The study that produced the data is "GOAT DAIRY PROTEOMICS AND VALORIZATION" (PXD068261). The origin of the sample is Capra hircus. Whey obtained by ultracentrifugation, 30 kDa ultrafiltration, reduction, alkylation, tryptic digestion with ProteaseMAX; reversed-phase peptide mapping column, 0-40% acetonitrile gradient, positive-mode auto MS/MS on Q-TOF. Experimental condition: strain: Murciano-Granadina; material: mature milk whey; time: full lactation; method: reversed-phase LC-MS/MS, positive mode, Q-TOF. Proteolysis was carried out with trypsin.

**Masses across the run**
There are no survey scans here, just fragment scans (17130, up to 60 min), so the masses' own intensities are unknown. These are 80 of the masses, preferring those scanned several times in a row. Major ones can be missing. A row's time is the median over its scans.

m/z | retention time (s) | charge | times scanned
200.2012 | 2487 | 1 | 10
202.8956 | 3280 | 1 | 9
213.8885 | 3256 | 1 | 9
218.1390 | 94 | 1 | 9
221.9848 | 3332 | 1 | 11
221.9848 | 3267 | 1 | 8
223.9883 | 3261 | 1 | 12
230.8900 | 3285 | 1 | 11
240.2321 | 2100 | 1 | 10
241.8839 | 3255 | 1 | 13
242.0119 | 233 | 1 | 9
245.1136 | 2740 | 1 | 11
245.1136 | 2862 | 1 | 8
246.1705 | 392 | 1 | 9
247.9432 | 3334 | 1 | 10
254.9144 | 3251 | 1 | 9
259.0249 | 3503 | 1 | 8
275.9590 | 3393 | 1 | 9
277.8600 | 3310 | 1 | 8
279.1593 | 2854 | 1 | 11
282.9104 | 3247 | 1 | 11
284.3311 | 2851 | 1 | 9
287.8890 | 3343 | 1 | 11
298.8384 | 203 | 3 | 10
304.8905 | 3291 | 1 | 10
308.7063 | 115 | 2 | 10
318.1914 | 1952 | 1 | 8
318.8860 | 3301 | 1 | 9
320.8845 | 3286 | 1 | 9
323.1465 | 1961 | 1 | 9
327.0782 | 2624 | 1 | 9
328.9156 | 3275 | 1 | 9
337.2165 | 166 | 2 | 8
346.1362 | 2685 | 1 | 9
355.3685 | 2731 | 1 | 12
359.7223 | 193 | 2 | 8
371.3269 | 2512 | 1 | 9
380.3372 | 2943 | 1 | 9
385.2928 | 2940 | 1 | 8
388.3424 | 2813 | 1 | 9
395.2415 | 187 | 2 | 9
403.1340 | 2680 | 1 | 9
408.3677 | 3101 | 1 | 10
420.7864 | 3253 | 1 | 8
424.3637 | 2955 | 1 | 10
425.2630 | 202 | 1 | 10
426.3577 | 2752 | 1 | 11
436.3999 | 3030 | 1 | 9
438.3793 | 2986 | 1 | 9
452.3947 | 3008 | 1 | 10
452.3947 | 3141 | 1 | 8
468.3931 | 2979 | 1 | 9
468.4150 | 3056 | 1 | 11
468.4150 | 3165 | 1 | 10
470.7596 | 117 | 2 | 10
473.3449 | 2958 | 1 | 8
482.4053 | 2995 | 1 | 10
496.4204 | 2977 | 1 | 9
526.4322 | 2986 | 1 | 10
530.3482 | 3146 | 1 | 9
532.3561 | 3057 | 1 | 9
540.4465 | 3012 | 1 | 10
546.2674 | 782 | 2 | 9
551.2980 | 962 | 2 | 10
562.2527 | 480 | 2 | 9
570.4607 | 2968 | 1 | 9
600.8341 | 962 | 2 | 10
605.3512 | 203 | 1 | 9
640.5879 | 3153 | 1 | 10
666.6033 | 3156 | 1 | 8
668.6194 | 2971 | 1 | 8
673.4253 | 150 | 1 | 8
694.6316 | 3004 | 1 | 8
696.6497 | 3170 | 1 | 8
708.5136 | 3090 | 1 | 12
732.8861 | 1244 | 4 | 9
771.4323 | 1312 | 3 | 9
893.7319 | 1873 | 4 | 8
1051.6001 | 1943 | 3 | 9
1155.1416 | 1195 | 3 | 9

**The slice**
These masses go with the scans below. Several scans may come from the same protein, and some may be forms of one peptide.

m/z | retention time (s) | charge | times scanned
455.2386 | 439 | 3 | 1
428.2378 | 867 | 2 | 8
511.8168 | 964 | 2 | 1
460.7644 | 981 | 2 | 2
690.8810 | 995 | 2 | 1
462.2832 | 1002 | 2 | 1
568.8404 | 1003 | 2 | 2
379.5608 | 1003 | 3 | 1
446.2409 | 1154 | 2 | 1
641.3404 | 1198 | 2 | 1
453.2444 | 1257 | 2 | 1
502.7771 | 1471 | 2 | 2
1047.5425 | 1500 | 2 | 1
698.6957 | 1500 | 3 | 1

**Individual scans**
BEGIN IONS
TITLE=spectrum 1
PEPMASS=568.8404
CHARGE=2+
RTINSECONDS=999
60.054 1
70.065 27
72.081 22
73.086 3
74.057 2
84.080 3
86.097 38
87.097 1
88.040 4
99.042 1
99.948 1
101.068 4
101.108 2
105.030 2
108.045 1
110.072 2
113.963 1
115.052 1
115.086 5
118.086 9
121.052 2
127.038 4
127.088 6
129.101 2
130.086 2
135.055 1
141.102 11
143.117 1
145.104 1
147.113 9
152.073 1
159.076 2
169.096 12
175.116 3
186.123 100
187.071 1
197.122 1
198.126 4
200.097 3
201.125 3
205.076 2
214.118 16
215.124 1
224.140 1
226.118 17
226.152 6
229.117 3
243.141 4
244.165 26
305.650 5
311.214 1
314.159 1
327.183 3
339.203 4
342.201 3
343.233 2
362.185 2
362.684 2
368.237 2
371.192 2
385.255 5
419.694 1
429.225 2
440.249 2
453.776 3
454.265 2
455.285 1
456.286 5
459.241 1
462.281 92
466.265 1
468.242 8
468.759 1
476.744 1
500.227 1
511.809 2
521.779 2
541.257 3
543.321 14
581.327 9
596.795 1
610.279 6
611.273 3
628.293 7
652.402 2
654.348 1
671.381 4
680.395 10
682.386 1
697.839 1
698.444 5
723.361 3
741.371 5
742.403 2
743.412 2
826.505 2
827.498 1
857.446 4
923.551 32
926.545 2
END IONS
What each peak is: y1 +K at 147.11, y2 +P at 244.17, y3 +V at 343.23, y6 +LEI at 698.44, y7 +Q at 826.51, y8 +P at 923.55, y8(2+) at 462.28, y9(2+) +V at 511.81, b2 +NV at 214.12, y1-H2O at 129.10, y1-NH3 at 130.09, y2-H2O at 226.15, a2 at 186.12, int PQ at 226.12, int PQL at 339.20, int EIV at 342.20, int QLE at 371.19, int LEIV at 455.29, int PQLE at 468.24, int PQLEI at 581.33, int PQLEIV at 680.40, Imm-P at 70.07, Imm-V at 72.08, Imm-K-NH3 at 84.08, Imm-L/I at 86.10, Imm-K at 101.11
Match: NVPQLEIVPK 99%
Protein: Alpha-S1-casein (A0A858NCZ1)

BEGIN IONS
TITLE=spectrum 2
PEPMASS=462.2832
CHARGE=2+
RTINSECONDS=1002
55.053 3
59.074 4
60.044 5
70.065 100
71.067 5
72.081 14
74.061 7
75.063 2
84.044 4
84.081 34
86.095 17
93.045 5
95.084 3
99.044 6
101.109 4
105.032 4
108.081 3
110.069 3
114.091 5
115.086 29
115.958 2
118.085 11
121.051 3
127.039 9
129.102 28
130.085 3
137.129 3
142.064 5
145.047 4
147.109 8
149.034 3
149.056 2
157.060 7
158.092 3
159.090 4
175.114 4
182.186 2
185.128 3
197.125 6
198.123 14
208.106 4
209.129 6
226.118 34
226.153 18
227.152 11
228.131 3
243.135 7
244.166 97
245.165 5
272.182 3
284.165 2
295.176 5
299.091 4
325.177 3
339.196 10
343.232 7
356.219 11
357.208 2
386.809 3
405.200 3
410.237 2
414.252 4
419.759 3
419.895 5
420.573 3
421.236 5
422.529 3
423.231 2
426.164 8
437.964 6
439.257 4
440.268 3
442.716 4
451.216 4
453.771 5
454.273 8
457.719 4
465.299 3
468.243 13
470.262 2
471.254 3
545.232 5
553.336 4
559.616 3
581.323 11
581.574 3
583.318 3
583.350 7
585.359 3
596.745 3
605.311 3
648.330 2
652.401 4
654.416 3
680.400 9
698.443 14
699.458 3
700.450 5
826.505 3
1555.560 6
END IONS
Relative to scan 1, this peptide measures about 213.11 Da lighter. Shared peaks include that scan's y2, y3, y6 and y7.
What each peak is: y2 +PK at 244.17, y3 +V at 343.23, y5 +EI at 585.36, y6 +L at 698.44, y7 +Q at 826.51, b2 +PQ at 226.12, b3 +L at 339.20, b4 +E at 468.24, b5 +I at 581.32, b6 +V at 680.40, y1-H2O at 129.10, y1-NH3 at 130.09, y2-H2O at 226.15, b2-H2O at 208.11, b4-NH3 at 451.22, a2 at 198.12, a5 at 553.34, a6 at 652.40, prec-NH3(2+) at 453.77, int LE at 243.14, int LEI at 356.22, int EIVP at 439.26, Imm-P at 70.07, Imm-V at 72.08, Imm-E-H2O at 84.04, Imm-K-NH3 at 84.08, Imm-L/I at 86.10, Imm-P 13C at 71.07
Match: PQLEIVPK 99%
Protein: Alpha-S1-casein (A0A858NCZ1)

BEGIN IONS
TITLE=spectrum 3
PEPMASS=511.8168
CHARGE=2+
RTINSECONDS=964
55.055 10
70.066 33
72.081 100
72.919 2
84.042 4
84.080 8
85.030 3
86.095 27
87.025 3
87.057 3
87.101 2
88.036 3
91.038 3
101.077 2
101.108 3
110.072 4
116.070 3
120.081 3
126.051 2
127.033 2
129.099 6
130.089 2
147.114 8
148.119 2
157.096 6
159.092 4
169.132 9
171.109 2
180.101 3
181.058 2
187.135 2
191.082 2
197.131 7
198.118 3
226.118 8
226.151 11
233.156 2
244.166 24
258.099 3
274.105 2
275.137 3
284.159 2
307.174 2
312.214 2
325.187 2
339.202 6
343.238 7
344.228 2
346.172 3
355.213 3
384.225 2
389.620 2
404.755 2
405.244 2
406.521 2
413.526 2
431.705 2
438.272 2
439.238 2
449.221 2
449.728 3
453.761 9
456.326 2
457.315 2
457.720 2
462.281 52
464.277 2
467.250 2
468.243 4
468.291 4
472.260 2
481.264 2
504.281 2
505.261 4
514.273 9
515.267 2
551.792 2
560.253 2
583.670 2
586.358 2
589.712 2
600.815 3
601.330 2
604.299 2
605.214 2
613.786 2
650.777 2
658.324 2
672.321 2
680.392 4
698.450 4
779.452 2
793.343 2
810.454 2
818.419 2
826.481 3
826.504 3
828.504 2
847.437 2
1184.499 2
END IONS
Compared with scan 2, this peptide measures about 99.07 Da heavier. Recurring here: scan 2's y2, y3, y6 and y7. Moved by the same mass: that scan's b2 to 325.19 (b3 here), b3 to 438.27 (b4 here), b5 to 680.39 (b6 here), b6 to 779.45 (b7 here).
What each peak is: y1 +K at 147.11, y2 +P at 244.17, y3 +V at 343.24, y4 +I at 456.33, y6 +LE at 698.45, y7 +Q at 826.50, y8(2+) +P at 462.28, b2 +VP at 197.13, b3 +Q at 325.19, b4 +L at 438.27, b6 +EI at 680.39, b7 +V at 779.45, y7-H2O(2+) at 404.76, y7-NH3(2+) at 405.24, y8-NH3(2+) at 453.76, b3-H2O at 307.17, a2 at 169.13, int PQ at 226.12, int PQL at 339.20, int PQLE at 468.24, Imm-P at 70.07, Imm-V at 72.08, Imm-K-NH3 at 84.08, Imm-L/I at 86.10, Imm-K at 101.11, y1 13C at 148.12
Match: VPQLEIVPK 99%
Protein: Alpha-S1-casein (A0A858NCZ1)

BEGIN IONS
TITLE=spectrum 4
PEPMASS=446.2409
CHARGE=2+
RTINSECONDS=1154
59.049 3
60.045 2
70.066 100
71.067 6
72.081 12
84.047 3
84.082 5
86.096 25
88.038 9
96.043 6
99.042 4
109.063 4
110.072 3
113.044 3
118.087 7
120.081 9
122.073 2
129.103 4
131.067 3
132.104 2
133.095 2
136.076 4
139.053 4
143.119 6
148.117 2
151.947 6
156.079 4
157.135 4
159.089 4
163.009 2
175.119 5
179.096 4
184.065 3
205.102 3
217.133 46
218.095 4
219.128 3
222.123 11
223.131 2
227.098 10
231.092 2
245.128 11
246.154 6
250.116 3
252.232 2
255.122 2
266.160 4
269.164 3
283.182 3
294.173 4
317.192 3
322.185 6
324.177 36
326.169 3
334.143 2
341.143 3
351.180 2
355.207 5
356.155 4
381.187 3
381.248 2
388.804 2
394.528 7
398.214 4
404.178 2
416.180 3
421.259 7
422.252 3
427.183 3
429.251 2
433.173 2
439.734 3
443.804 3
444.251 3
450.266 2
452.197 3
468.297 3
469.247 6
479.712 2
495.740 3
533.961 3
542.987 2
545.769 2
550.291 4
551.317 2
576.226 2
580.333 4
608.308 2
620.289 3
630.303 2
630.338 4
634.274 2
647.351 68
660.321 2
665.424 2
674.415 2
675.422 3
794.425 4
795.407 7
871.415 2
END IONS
What each peak is: y1 +R at 175.12, y2 +F at 322.19, y3 +V at 421.26, y4 +E at 550.29, y5 +P at 647.35, y5(2+) at 324.18, y6 +F at 794.43, b2 +PF at 245.13, a2 at 217.13, int PEV at 326.17, Imm-P at 70.07, Imm-V at 72.08, Imm-F at 120.08, Imm-P 13C at 71.07
Match: PFPEVFR 98%
Protein: Alpha-S1-casein (A0A858NCZ1)

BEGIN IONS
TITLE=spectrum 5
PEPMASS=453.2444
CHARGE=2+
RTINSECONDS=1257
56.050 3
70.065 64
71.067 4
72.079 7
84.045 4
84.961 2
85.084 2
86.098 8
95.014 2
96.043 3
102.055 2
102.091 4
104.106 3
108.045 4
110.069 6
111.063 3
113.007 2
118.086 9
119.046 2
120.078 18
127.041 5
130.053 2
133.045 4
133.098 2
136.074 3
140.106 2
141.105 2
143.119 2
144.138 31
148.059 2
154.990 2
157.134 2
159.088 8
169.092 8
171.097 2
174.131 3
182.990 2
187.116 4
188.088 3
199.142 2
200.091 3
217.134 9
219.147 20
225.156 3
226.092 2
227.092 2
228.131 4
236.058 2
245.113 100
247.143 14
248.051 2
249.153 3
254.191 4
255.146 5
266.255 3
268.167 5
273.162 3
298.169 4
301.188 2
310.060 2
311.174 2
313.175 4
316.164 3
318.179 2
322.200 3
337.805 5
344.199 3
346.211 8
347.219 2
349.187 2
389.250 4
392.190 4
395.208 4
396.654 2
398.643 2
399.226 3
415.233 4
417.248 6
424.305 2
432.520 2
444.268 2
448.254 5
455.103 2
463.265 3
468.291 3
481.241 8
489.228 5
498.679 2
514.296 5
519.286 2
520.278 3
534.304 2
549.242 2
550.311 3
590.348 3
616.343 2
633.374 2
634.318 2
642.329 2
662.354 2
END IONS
What each peak is: y1 +E at 148.06, y2 +P at 245.11, y4 +PF at 489.23, b2 +FV at 247.14, b3 +V at 346.21, b4 +A at 417.25, b5 +P at 514.30, a2 at 219.15, a4 at 389.25, int VV at 199.14, int APF at 316.16, int VAPF at 415.23, Imm-P at 70.07, Imm-V at 72.08, Imm-E-H2O at 84.05, Imm-E at 102.06, Imm-F at 120.08
Match: FVVAPFPE 98%
Protein: Alpha-S1-casein (A0A858NCZ1)

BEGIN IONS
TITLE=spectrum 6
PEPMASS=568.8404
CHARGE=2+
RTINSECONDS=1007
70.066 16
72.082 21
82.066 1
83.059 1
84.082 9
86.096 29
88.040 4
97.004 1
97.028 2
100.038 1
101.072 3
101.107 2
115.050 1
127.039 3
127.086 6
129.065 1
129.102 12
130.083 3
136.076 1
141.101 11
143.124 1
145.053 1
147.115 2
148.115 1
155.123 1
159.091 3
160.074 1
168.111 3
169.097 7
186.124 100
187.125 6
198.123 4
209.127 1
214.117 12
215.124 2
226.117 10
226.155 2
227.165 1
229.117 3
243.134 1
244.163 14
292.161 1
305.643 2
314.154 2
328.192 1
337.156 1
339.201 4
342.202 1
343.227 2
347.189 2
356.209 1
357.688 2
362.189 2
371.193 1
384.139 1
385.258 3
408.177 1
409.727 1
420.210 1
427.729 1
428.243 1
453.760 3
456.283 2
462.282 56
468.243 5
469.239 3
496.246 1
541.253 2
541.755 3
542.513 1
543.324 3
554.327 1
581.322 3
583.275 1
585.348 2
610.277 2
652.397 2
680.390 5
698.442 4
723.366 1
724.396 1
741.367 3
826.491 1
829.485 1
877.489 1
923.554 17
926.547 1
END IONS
The same precursor as scan 1 and at about the same time. Shared peaks include scan 1's b2, y1, y2, y3, y6, y7, y8 and y8(2+).
What each peak is: y1 +K at 147.12, y2 +P at 244.16, y3 +V at 343.23, y5 +EI at 585.35, y6 +L at 698.44, y7 +Q at 826.49, y8 +P at 923.55, y8(2+) at 462.28, b2 +NV at 214.12, y1-H2O at 129.10, y2-H2O at 226.16, y8-NH3(2+) at 453.76, a2 at 186.12, int PQ-CO at 198.12, int PQ at 226.12, int LE at 243.13, int PQL at 339.20, int EIV at 342.20, int QLE at 371.19, int PQLE at 468.24, int PQLEI at 581.32, int PQLEIV at 680.39, Imm-P at 70.07, Imm-V at 72.08, Imm-L/I at 86.10, Imm-Q at 101.07, Imm-K at 101.11, a2 13C at 187.13
Match: NVPQLEIVPK 98%
Protein: Alpha-S1-casein (A0A858NCZ1)

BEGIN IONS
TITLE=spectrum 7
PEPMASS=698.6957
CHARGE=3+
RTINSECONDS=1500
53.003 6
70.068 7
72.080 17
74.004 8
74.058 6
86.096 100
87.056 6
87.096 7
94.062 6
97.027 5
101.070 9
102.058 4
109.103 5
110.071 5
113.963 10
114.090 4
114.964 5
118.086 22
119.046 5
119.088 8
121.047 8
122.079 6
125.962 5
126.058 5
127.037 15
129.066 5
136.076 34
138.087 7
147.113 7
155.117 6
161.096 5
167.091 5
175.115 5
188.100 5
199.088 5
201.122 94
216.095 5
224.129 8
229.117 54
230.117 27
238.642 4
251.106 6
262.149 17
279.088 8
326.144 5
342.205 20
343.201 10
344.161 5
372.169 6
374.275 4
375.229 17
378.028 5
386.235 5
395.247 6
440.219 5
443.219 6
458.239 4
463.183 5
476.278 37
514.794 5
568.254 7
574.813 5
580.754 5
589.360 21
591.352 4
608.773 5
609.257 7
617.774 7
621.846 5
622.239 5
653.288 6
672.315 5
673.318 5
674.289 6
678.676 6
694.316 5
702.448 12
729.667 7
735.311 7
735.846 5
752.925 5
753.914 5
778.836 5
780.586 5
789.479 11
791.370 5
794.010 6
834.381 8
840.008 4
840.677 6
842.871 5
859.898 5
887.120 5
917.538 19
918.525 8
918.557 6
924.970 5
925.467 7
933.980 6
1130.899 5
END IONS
What each peak is: y1 +R at 175.12, y2 +S at 262.15, y3 +L at 375.23, y4 +T at 476.28, y4(2+) at 238.64, y5 +L at 589.36, y6 +L at 702.45, y7 +S at 789.48, y7(2+) at 395.25, y9 +GA at 917.54, b2 +DL at 229.12, b3 +L at 342.21, b6 +DDY at 735.31, b7 +V at 834.38, y7-H2O(2+) at 386.24, y10-NH3(2+) at 514.79, y12-H2O(2+) at 621.85, y17-NH3(2+) at 924.97, a2 at 201.12, int GA at 129.07, int NT-CO at 188.10, int NT at 216.10, int VNTQ at 443.22, Imm-V at 72.08, Imm-L/I at 86.10, Imm-N at 87.06, Imm-Q at 101.07, Imm-Y at 136.08, y17-NH3(2+) 13C at 925.47
Match: DLLDDYVNTQGASLLTLSR 99%
Protein: Plasminogen (PLG, Q7M323)

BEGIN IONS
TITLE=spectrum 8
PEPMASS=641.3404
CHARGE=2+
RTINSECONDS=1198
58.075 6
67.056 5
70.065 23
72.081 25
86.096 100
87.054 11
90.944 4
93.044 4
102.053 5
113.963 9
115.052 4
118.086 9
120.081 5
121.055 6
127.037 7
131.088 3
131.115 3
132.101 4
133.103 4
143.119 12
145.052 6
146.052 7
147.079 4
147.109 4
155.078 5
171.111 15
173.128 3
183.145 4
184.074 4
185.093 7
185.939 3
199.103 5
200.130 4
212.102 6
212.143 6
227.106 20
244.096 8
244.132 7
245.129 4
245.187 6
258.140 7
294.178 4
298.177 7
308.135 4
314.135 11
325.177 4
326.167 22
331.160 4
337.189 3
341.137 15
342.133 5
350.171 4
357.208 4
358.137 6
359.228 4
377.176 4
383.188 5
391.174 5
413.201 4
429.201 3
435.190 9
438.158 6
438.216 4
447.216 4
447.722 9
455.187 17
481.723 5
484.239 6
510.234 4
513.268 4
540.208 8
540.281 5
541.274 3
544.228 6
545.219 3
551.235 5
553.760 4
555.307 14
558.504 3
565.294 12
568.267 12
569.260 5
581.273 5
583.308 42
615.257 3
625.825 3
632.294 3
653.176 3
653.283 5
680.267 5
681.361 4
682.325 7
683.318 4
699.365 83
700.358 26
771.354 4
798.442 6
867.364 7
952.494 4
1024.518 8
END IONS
What each peak is: y1 +L at 132.10, y2 +L at 245.19, y3 +N at 359.23, y6 +PNE at 699.37, y7 +V at 798.44, y9 +PE at 1024.52, b2 +GL at 171.11, b5 +SPE at 484.24, b6 +V at 583.31, y6-H2O at 681.36, b4-H2O at 337.19, b6-H2O at 565.29, a2 at 143.12, int SP at 185.09, int PN at 212.10, int LSP at 298.18, int SPE at 314.14, int NEN at 358.14, int SPEV at 413.20, int PNEN at 455.19, int PNENL at 568.27, Imm-P at 70.07, Imm-V at 72.08, Imm-L/I at 86.10, Imm-N at 87.05, Imm-E at 102.05
Match: GLSPEVPNENLL 99%
Protein: Alpha-S1-casein (A0A858NCZ1)

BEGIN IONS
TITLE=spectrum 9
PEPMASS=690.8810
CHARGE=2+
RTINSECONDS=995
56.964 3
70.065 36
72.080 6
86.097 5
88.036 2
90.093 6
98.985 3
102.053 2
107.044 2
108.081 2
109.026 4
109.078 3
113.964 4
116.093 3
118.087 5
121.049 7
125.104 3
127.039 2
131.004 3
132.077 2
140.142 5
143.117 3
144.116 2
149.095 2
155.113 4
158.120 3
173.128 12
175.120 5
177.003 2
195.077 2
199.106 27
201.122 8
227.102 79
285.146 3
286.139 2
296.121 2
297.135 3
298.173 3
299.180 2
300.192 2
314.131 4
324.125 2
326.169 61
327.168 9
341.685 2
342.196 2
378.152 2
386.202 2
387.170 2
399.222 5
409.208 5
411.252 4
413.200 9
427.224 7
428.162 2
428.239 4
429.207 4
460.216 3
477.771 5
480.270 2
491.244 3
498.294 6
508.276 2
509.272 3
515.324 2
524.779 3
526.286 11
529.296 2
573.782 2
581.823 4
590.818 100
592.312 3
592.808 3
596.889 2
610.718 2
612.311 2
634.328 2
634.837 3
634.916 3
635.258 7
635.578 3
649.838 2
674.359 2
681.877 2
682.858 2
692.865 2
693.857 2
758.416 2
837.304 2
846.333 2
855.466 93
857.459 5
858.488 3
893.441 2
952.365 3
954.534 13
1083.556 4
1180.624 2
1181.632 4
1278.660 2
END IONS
What each peak is: y1 +R at 175.12, y4 +NLL at 515.32, y6 +NE at 758.42, y7 +P at 855.47, y7(2+) at 428.24, y8 +V at 954.53, y8(2+) at 477.77, y10 +PE at 1180.62, y10(2+) at 590.82, y11(2+) +S at 634.33, b2 +LS at 201.12, b3 +P at 298.17, b4 +E at 427.22, b5 +V at 526.29, y4-NH3 at 498.29, y10-H2O(2+) at 581.82, b4-H2O at 409.21, b5-H2O at 508.28, a2 at 173.13, a4 at 399.22, prec-H2O(2+) at 681.88, int PE-CO at 199.11, int PE at 227.10, int SPE-H2O at 296.12, int SPE at 314.13, int PEV at 326.17, int SPEV at 413.20, Imm-P at 70.07, Imm-V at 72.08, Imm-L/I at 86.10
Match: LSPEVPNENLLR 99%
Protein: Alpha-S1-casein (A0A858NCZ1)

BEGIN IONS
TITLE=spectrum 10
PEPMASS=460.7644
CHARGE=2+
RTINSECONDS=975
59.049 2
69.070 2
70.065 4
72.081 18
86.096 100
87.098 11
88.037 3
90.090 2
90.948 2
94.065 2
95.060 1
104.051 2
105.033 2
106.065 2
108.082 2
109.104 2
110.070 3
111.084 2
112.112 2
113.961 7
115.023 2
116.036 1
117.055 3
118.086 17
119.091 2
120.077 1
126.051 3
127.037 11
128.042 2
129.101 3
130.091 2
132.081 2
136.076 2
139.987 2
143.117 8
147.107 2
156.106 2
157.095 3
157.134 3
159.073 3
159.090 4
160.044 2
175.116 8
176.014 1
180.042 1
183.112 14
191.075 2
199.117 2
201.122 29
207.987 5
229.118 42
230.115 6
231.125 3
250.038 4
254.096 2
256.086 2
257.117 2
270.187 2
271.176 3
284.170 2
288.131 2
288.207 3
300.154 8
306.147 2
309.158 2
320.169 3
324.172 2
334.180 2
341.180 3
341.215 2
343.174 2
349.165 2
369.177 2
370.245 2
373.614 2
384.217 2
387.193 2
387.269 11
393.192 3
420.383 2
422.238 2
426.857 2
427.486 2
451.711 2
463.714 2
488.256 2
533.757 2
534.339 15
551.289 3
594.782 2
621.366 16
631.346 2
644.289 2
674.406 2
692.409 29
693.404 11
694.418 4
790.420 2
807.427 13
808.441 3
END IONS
What each peak is: y1 +R at 175.12, y2 +I at 288.21, y3 +V at 387.27, y4 +F at 534.34, y5 +S at 621.37, y6 +A at 692.41, y7 +D at 807.43, b2 +LD at 229.12, b3 +A at 300.15, b4 +S at 387.19, y2-NH3 at 271.18, y3-NH3 at 370.25, y6-H2O at 674.41, y7-NH3 at 790.42, b4-H2O at 369.18, a2 at 201.12, Imm-V at 72.08, Imm-L/I at 86.10, Imm-L/I 13C at 87.10
Match: LDASFVIR 99%
Protein: C-type lectin domain-containing protein (LOC108636060, A0A452E7W9)

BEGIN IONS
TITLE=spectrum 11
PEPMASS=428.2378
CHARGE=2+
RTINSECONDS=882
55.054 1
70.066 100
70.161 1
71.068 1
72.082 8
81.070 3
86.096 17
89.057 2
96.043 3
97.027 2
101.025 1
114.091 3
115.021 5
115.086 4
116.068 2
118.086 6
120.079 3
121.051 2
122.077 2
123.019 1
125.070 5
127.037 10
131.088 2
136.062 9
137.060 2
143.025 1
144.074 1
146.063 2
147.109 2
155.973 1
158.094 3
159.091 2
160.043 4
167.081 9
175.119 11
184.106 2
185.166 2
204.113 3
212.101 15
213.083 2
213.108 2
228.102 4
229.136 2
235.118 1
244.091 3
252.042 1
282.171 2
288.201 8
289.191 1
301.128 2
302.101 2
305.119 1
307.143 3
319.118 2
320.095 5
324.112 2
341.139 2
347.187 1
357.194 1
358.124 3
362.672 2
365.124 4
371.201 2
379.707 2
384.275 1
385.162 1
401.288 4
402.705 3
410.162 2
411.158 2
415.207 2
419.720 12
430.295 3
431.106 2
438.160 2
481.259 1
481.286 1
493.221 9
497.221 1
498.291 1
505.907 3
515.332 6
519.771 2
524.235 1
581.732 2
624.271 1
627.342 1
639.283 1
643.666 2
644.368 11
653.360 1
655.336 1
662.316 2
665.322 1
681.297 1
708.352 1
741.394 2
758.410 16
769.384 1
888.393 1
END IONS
Compared with scan 9, the neutral mass is about 525.29 Da lighter. Recurring here: that scan's y1, y4 and y6.
What each peak is: y1 +R at 175.12, y2 +L at 288.20, y3 +L at 401.29, y4 +N at 515.33, y5 +E at 644.37, y6 +N at 758.41, y6(2+) at 379.71, b2 +PN at 212.10, b3 +E at 341.14, y1-NH3 at 158.09, y4-NH3 at 498.29, y5-NH3 at 627.34, y6-NH3 at 741.39, y6-NH3(2+) at 371.20, b3-NH3 at 324.11, b4-NH3 at 438.16, a2 at 184.11, prec-NH3(2+) at 419.72, int NE at 244.09, Imm-P at 70.07, Imm-L/I at 86.10, Imm-P 13C at 71.07
Match: PNENLLR 99%
Protein: Alpha-S1-casein (A0A858NCZ1)

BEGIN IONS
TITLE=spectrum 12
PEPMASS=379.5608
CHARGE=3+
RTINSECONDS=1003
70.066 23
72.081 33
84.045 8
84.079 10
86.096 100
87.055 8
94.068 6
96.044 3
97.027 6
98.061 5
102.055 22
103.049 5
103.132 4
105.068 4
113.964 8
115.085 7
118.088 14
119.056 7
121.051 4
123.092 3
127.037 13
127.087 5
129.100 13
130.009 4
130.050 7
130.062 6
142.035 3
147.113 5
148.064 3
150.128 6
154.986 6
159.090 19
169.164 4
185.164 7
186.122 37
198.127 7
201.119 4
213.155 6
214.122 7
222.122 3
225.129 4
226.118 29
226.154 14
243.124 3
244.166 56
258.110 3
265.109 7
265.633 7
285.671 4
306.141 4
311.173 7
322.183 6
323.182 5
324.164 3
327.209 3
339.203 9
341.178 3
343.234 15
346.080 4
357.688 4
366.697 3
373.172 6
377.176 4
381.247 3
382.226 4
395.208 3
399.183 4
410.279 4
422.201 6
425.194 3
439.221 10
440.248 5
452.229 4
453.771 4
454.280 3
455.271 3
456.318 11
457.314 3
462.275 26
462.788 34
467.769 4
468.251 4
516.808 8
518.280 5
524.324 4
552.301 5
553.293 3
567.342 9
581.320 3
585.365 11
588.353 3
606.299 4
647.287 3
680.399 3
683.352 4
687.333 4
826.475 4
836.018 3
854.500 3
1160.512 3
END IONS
The same neutral mass as scan 1, at another charge and at about the same time. Recurring here: scan 1's b2, y1, y2, y3 and y8(2+).
What each peak is: y1 +K at 147.11, y2 +P at 244.17, y3 +V at 343.23, y4 +I at 456.32, y5 +E at 585.37, y8(2+) +PQL at 462.28, b2 +NV at 214.12, b3 +P at 311.17, y2-H2O at 226.15, y5-H2O at 567.34, y8-NH3(2+) at 453.77, b4-NH3 at 422.20, a1 at 87.06, a2 at 186.12, int PQ at 226.12, int PQL at 339.20, int PQLEIV at 680.40, Imm-P at 70.07, Imm-V at 72.08, Imm-E-H2O at 84.05, Imm-L/I at 86.10, Imm-E at 102.06
Match: NVPQLEIVPK 99%
Protein: Alpha-S1-casein (A0A858NCZ1)

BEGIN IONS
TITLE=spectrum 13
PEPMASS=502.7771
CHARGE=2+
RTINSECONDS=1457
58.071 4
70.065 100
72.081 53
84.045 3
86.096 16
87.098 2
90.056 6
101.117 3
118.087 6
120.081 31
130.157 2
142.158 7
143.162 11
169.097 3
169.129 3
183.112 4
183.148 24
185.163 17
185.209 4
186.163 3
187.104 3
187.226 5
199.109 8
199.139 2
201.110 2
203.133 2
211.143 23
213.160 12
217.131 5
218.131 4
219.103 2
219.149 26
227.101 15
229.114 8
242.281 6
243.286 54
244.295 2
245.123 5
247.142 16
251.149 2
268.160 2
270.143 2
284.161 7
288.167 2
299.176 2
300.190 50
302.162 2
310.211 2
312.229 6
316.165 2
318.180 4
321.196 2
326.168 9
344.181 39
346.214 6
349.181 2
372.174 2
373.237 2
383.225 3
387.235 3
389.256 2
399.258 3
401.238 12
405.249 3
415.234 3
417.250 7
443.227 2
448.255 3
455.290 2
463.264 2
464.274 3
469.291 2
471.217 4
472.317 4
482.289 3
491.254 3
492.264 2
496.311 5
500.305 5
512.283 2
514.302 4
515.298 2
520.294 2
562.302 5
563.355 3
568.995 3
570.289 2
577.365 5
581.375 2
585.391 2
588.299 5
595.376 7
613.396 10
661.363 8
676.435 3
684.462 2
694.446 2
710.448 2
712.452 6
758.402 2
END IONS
Against scan 5, this peptide measures about 99.07 Da heavier. Shared peaks include scan 5's b2, b3, b4 and b5. Moved by the same mass: scan 5's y2 to 344.18 (y3 here), y4 to 588.30 (y5 here).
What each peak is: y1 +V at 118.09, y3 +PE at 344.18, y4 +F at 491.25, y5 +P at 588.30, y7 +VA at 758.40, b2 +FV at 247.14, b3 +V at 346.21, b4 +A at 417.25, b5 +P at 514.30, b6 +F at 661.36, y2-H2O at 229.11, y3-H2O at 326.17, y5-H2O at 570.29, a2 at 219.15, a4 at 389.26, int AP at 169.10, int PE-CO at 199.11, int PE at 227.10, int APF at 316.17, int VAPF at 415.23, Imm-P at 70.07, Imm-V at 72.08, Imm-E-H2O at 84.05, Imm-F at 120.08
Match: FVVAPFPEV 98%
Protein: Alpha-S1-casein (A0A858NCZ1)

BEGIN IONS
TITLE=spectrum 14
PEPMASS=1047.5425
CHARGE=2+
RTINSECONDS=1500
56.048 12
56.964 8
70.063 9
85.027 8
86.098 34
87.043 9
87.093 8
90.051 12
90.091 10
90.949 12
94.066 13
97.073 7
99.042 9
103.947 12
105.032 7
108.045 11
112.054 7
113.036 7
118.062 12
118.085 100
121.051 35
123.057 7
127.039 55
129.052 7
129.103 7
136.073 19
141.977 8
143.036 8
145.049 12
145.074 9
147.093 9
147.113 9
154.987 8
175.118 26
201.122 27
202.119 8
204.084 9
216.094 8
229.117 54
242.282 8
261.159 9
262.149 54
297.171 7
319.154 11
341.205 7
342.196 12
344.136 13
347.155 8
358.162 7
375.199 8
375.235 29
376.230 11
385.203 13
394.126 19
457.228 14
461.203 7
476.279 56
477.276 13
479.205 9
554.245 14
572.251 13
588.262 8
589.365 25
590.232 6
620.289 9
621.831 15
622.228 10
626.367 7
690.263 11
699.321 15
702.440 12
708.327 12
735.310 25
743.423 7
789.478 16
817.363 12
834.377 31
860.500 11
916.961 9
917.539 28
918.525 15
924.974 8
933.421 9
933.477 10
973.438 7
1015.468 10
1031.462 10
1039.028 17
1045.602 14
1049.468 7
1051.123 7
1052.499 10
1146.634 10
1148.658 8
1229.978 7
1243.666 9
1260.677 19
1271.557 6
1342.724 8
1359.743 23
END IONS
Same neutral mass as scan 7, at another charge and at about the same time. Shared peaks include that scan's y1, y2, y3, y4, y5, y6, y7 and y9.
What each peak is: y1 +R at 175.12, y2 +S at 262.15, y3 +L at 375.24, y4 +T at 476.28, y5 +L at 589.37, y6 +L at 702.44, y7 +S at 789.48, y8 +A at 860.50, y9 +G at 917.54, y10 +Q at 1045.60, y11 +T at 1146.63, y12 +N at 1260.68, y13 +V at 1359.74, y17(2+) at 933.48, b2 +DL at 229.12, b3 +L at 342.20, b4 +D at 457.23, b5 +D at 572.25, b6 +Y at 735.31, b7 +V at 834.38, b9 +NT at 1049.47, y12-NH3 at 1243.67, y12-H2O(2+) at 621.83, y13-NH3 at 1342.72, y17-NH3(2+) at 924.97, b5-H2O at 554.25, b9-H2O at 1031.46, a2 at 201.12, prec-NH3(2+) at 1039.03, int NT at 216.09, Imm-L/I at 86.10, Imm-Y at 136.07
Match: DLLDDYVNTQGASLLTLSR 99%
Protein: Plasminogen (PLG, Q7M323)

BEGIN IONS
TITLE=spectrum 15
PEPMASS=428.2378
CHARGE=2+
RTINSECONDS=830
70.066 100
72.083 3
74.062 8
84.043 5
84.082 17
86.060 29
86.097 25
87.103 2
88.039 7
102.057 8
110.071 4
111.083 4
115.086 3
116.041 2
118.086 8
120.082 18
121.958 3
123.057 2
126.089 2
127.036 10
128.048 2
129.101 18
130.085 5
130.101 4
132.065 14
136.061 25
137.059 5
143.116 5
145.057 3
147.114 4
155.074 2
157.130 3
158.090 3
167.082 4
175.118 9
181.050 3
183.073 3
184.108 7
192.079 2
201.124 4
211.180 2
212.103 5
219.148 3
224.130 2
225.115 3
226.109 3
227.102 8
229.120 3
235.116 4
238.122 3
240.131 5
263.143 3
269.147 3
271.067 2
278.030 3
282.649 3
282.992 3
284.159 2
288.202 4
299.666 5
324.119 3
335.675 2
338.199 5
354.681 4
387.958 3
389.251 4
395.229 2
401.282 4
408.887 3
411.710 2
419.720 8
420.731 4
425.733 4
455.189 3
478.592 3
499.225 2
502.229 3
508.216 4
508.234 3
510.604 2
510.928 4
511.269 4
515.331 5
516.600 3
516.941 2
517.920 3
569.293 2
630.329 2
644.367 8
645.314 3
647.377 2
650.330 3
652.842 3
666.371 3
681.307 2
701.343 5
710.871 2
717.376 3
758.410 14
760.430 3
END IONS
Same precursor as scan 11. Shared peaks include scan 11's b2, y1, y2, y3, y4, y5 and y6.
What each peak is: y1 +R at 175.12, y2 +L at 288.20, y3 +L at 401.28, y4 +N at 515.33, y5 +E at 644.37, y6 +N at 758.41, b2 +PN at 212.10, b4 +EN at 455.19, y1-NH3 at 158.09, b3-NH3 at 324.12, a2 at 184.11, prec-NH3(2+) at 419.72, Imm-P at 70.07, Imm-E-H2O at 84.04, Imm-L/I at 86.10
Match: PNENLLR 90%
Protein: Alpha-S1-casein (A0A858NCZ1)

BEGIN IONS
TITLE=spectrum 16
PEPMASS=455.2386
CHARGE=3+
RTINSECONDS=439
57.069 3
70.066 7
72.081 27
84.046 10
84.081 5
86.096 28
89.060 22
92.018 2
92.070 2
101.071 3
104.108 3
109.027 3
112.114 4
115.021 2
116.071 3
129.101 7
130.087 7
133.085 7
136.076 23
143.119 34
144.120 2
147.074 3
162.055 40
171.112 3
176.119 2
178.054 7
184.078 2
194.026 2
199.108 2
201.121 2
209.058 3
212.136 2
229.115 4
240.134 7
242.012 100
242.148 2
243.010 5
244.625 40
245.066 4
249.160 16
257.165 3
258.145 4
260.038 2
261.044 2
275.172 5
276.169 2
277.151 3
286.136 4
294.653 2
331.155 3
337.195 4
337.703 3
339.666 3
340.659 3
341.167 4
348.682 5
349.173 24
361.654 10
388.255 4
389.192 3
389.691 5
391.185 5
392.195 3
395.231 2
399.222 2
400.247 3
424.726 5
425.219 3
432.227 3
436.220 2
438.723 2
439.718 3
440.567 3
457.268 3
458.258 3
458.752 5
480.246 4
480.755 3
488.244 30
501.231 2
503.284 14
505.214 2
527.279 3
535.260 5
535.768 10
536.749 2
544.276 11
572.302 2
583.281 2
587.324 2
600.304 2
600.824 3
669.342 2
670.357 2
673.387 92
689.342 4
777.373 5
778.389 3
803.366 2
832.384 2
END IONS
What each peak is: y4 at 488.24, y4(2+) at 244.63, y5 +V at 587.32, y8(2+) +KED at 480.25, y9(2+) +Q at 544.28, y10(2+) +I at 600.82, b2 +YI at 277.15, b6 at 777.37, b6(2+) at 389.19, b7(2+) +V at 438.72, y9-H2O(2+) at 535.26, y9-NH3(2+) at 535.77, a2 at 249.16, int QKED at 501.23, Imm-P at 70.07, Imm-V at 72.08, Imm-K-NH3 at 84.08, Imm-L/I at 86.10, Imm-Q at 101.07, Imm-Y at 136.08
Match: YIQKEDVPSER 80%
Protein: Alpha-S1-casein (A0A858NCZ1), if the peptide is right

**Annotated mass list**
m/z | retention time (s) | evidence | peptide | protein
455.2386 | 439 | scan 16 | YIQKEDVPSER (uncertain) | Alpha-S1-casein (A0A858NCZ1), if the peptide is right
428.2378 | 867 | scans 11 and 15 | PNENLLR | Alpha-S1-casein (A0A858NCZ1)
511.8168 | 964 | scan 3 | VPQLEIVPK | Alpha-S1-casein (A0A858NCZ1)
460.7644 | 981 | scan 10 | LDASFVIR | C-type lectin domain-containing protein (A0A452E7W9)
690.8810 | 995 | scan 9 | LSPEVPNENLLR | Alpha-S1-casein (A0A858NCZ1)
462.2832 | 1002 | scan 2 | PQLEIVPK | Alpha-S1-casein (A0A858NCZ1)
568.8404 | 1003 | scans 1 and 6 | NVPQLEIVPK | Alpha-S1-casein (A0A858NCZ1)
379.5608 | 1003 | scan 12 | NVPQLEIVPK | Alpha-S1-casein (A0A858NCZ1)
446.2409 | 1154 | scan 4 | PFPEVFR | Alpha-S1-casein (A0A858NCZ1)
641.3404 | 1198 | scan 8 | GLSPEVPNENLL | Alpha-S1-casein (A0A858NCZ1)
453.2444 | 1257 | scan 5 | FVVAPFPE | Alpha-S1-casein (A0A858NCZ1)
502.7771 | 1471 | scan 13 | FVVAPFPEV | Alpha-S1-casein (A0A858NCZ1)
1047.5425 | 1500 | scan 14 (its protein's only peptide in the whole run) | DLLDDYVNTQGASLLTLSR | PLG (rests on one peptide)
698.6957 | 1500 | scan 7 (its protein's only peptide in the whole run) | DLLDDYVNTQGASLLTLSR | PLG (rests on one peptide)

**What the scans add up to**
- Scans 1, 2, 3, 4, 5, 6, 8, 9, 11, 12, 13 and 15: 9 peptides of Alpha-S1-casein (A0A858NCZ1). These scans cover residues 25-48 and 120-129 of its 214 residues. Scan 16 may belong here too.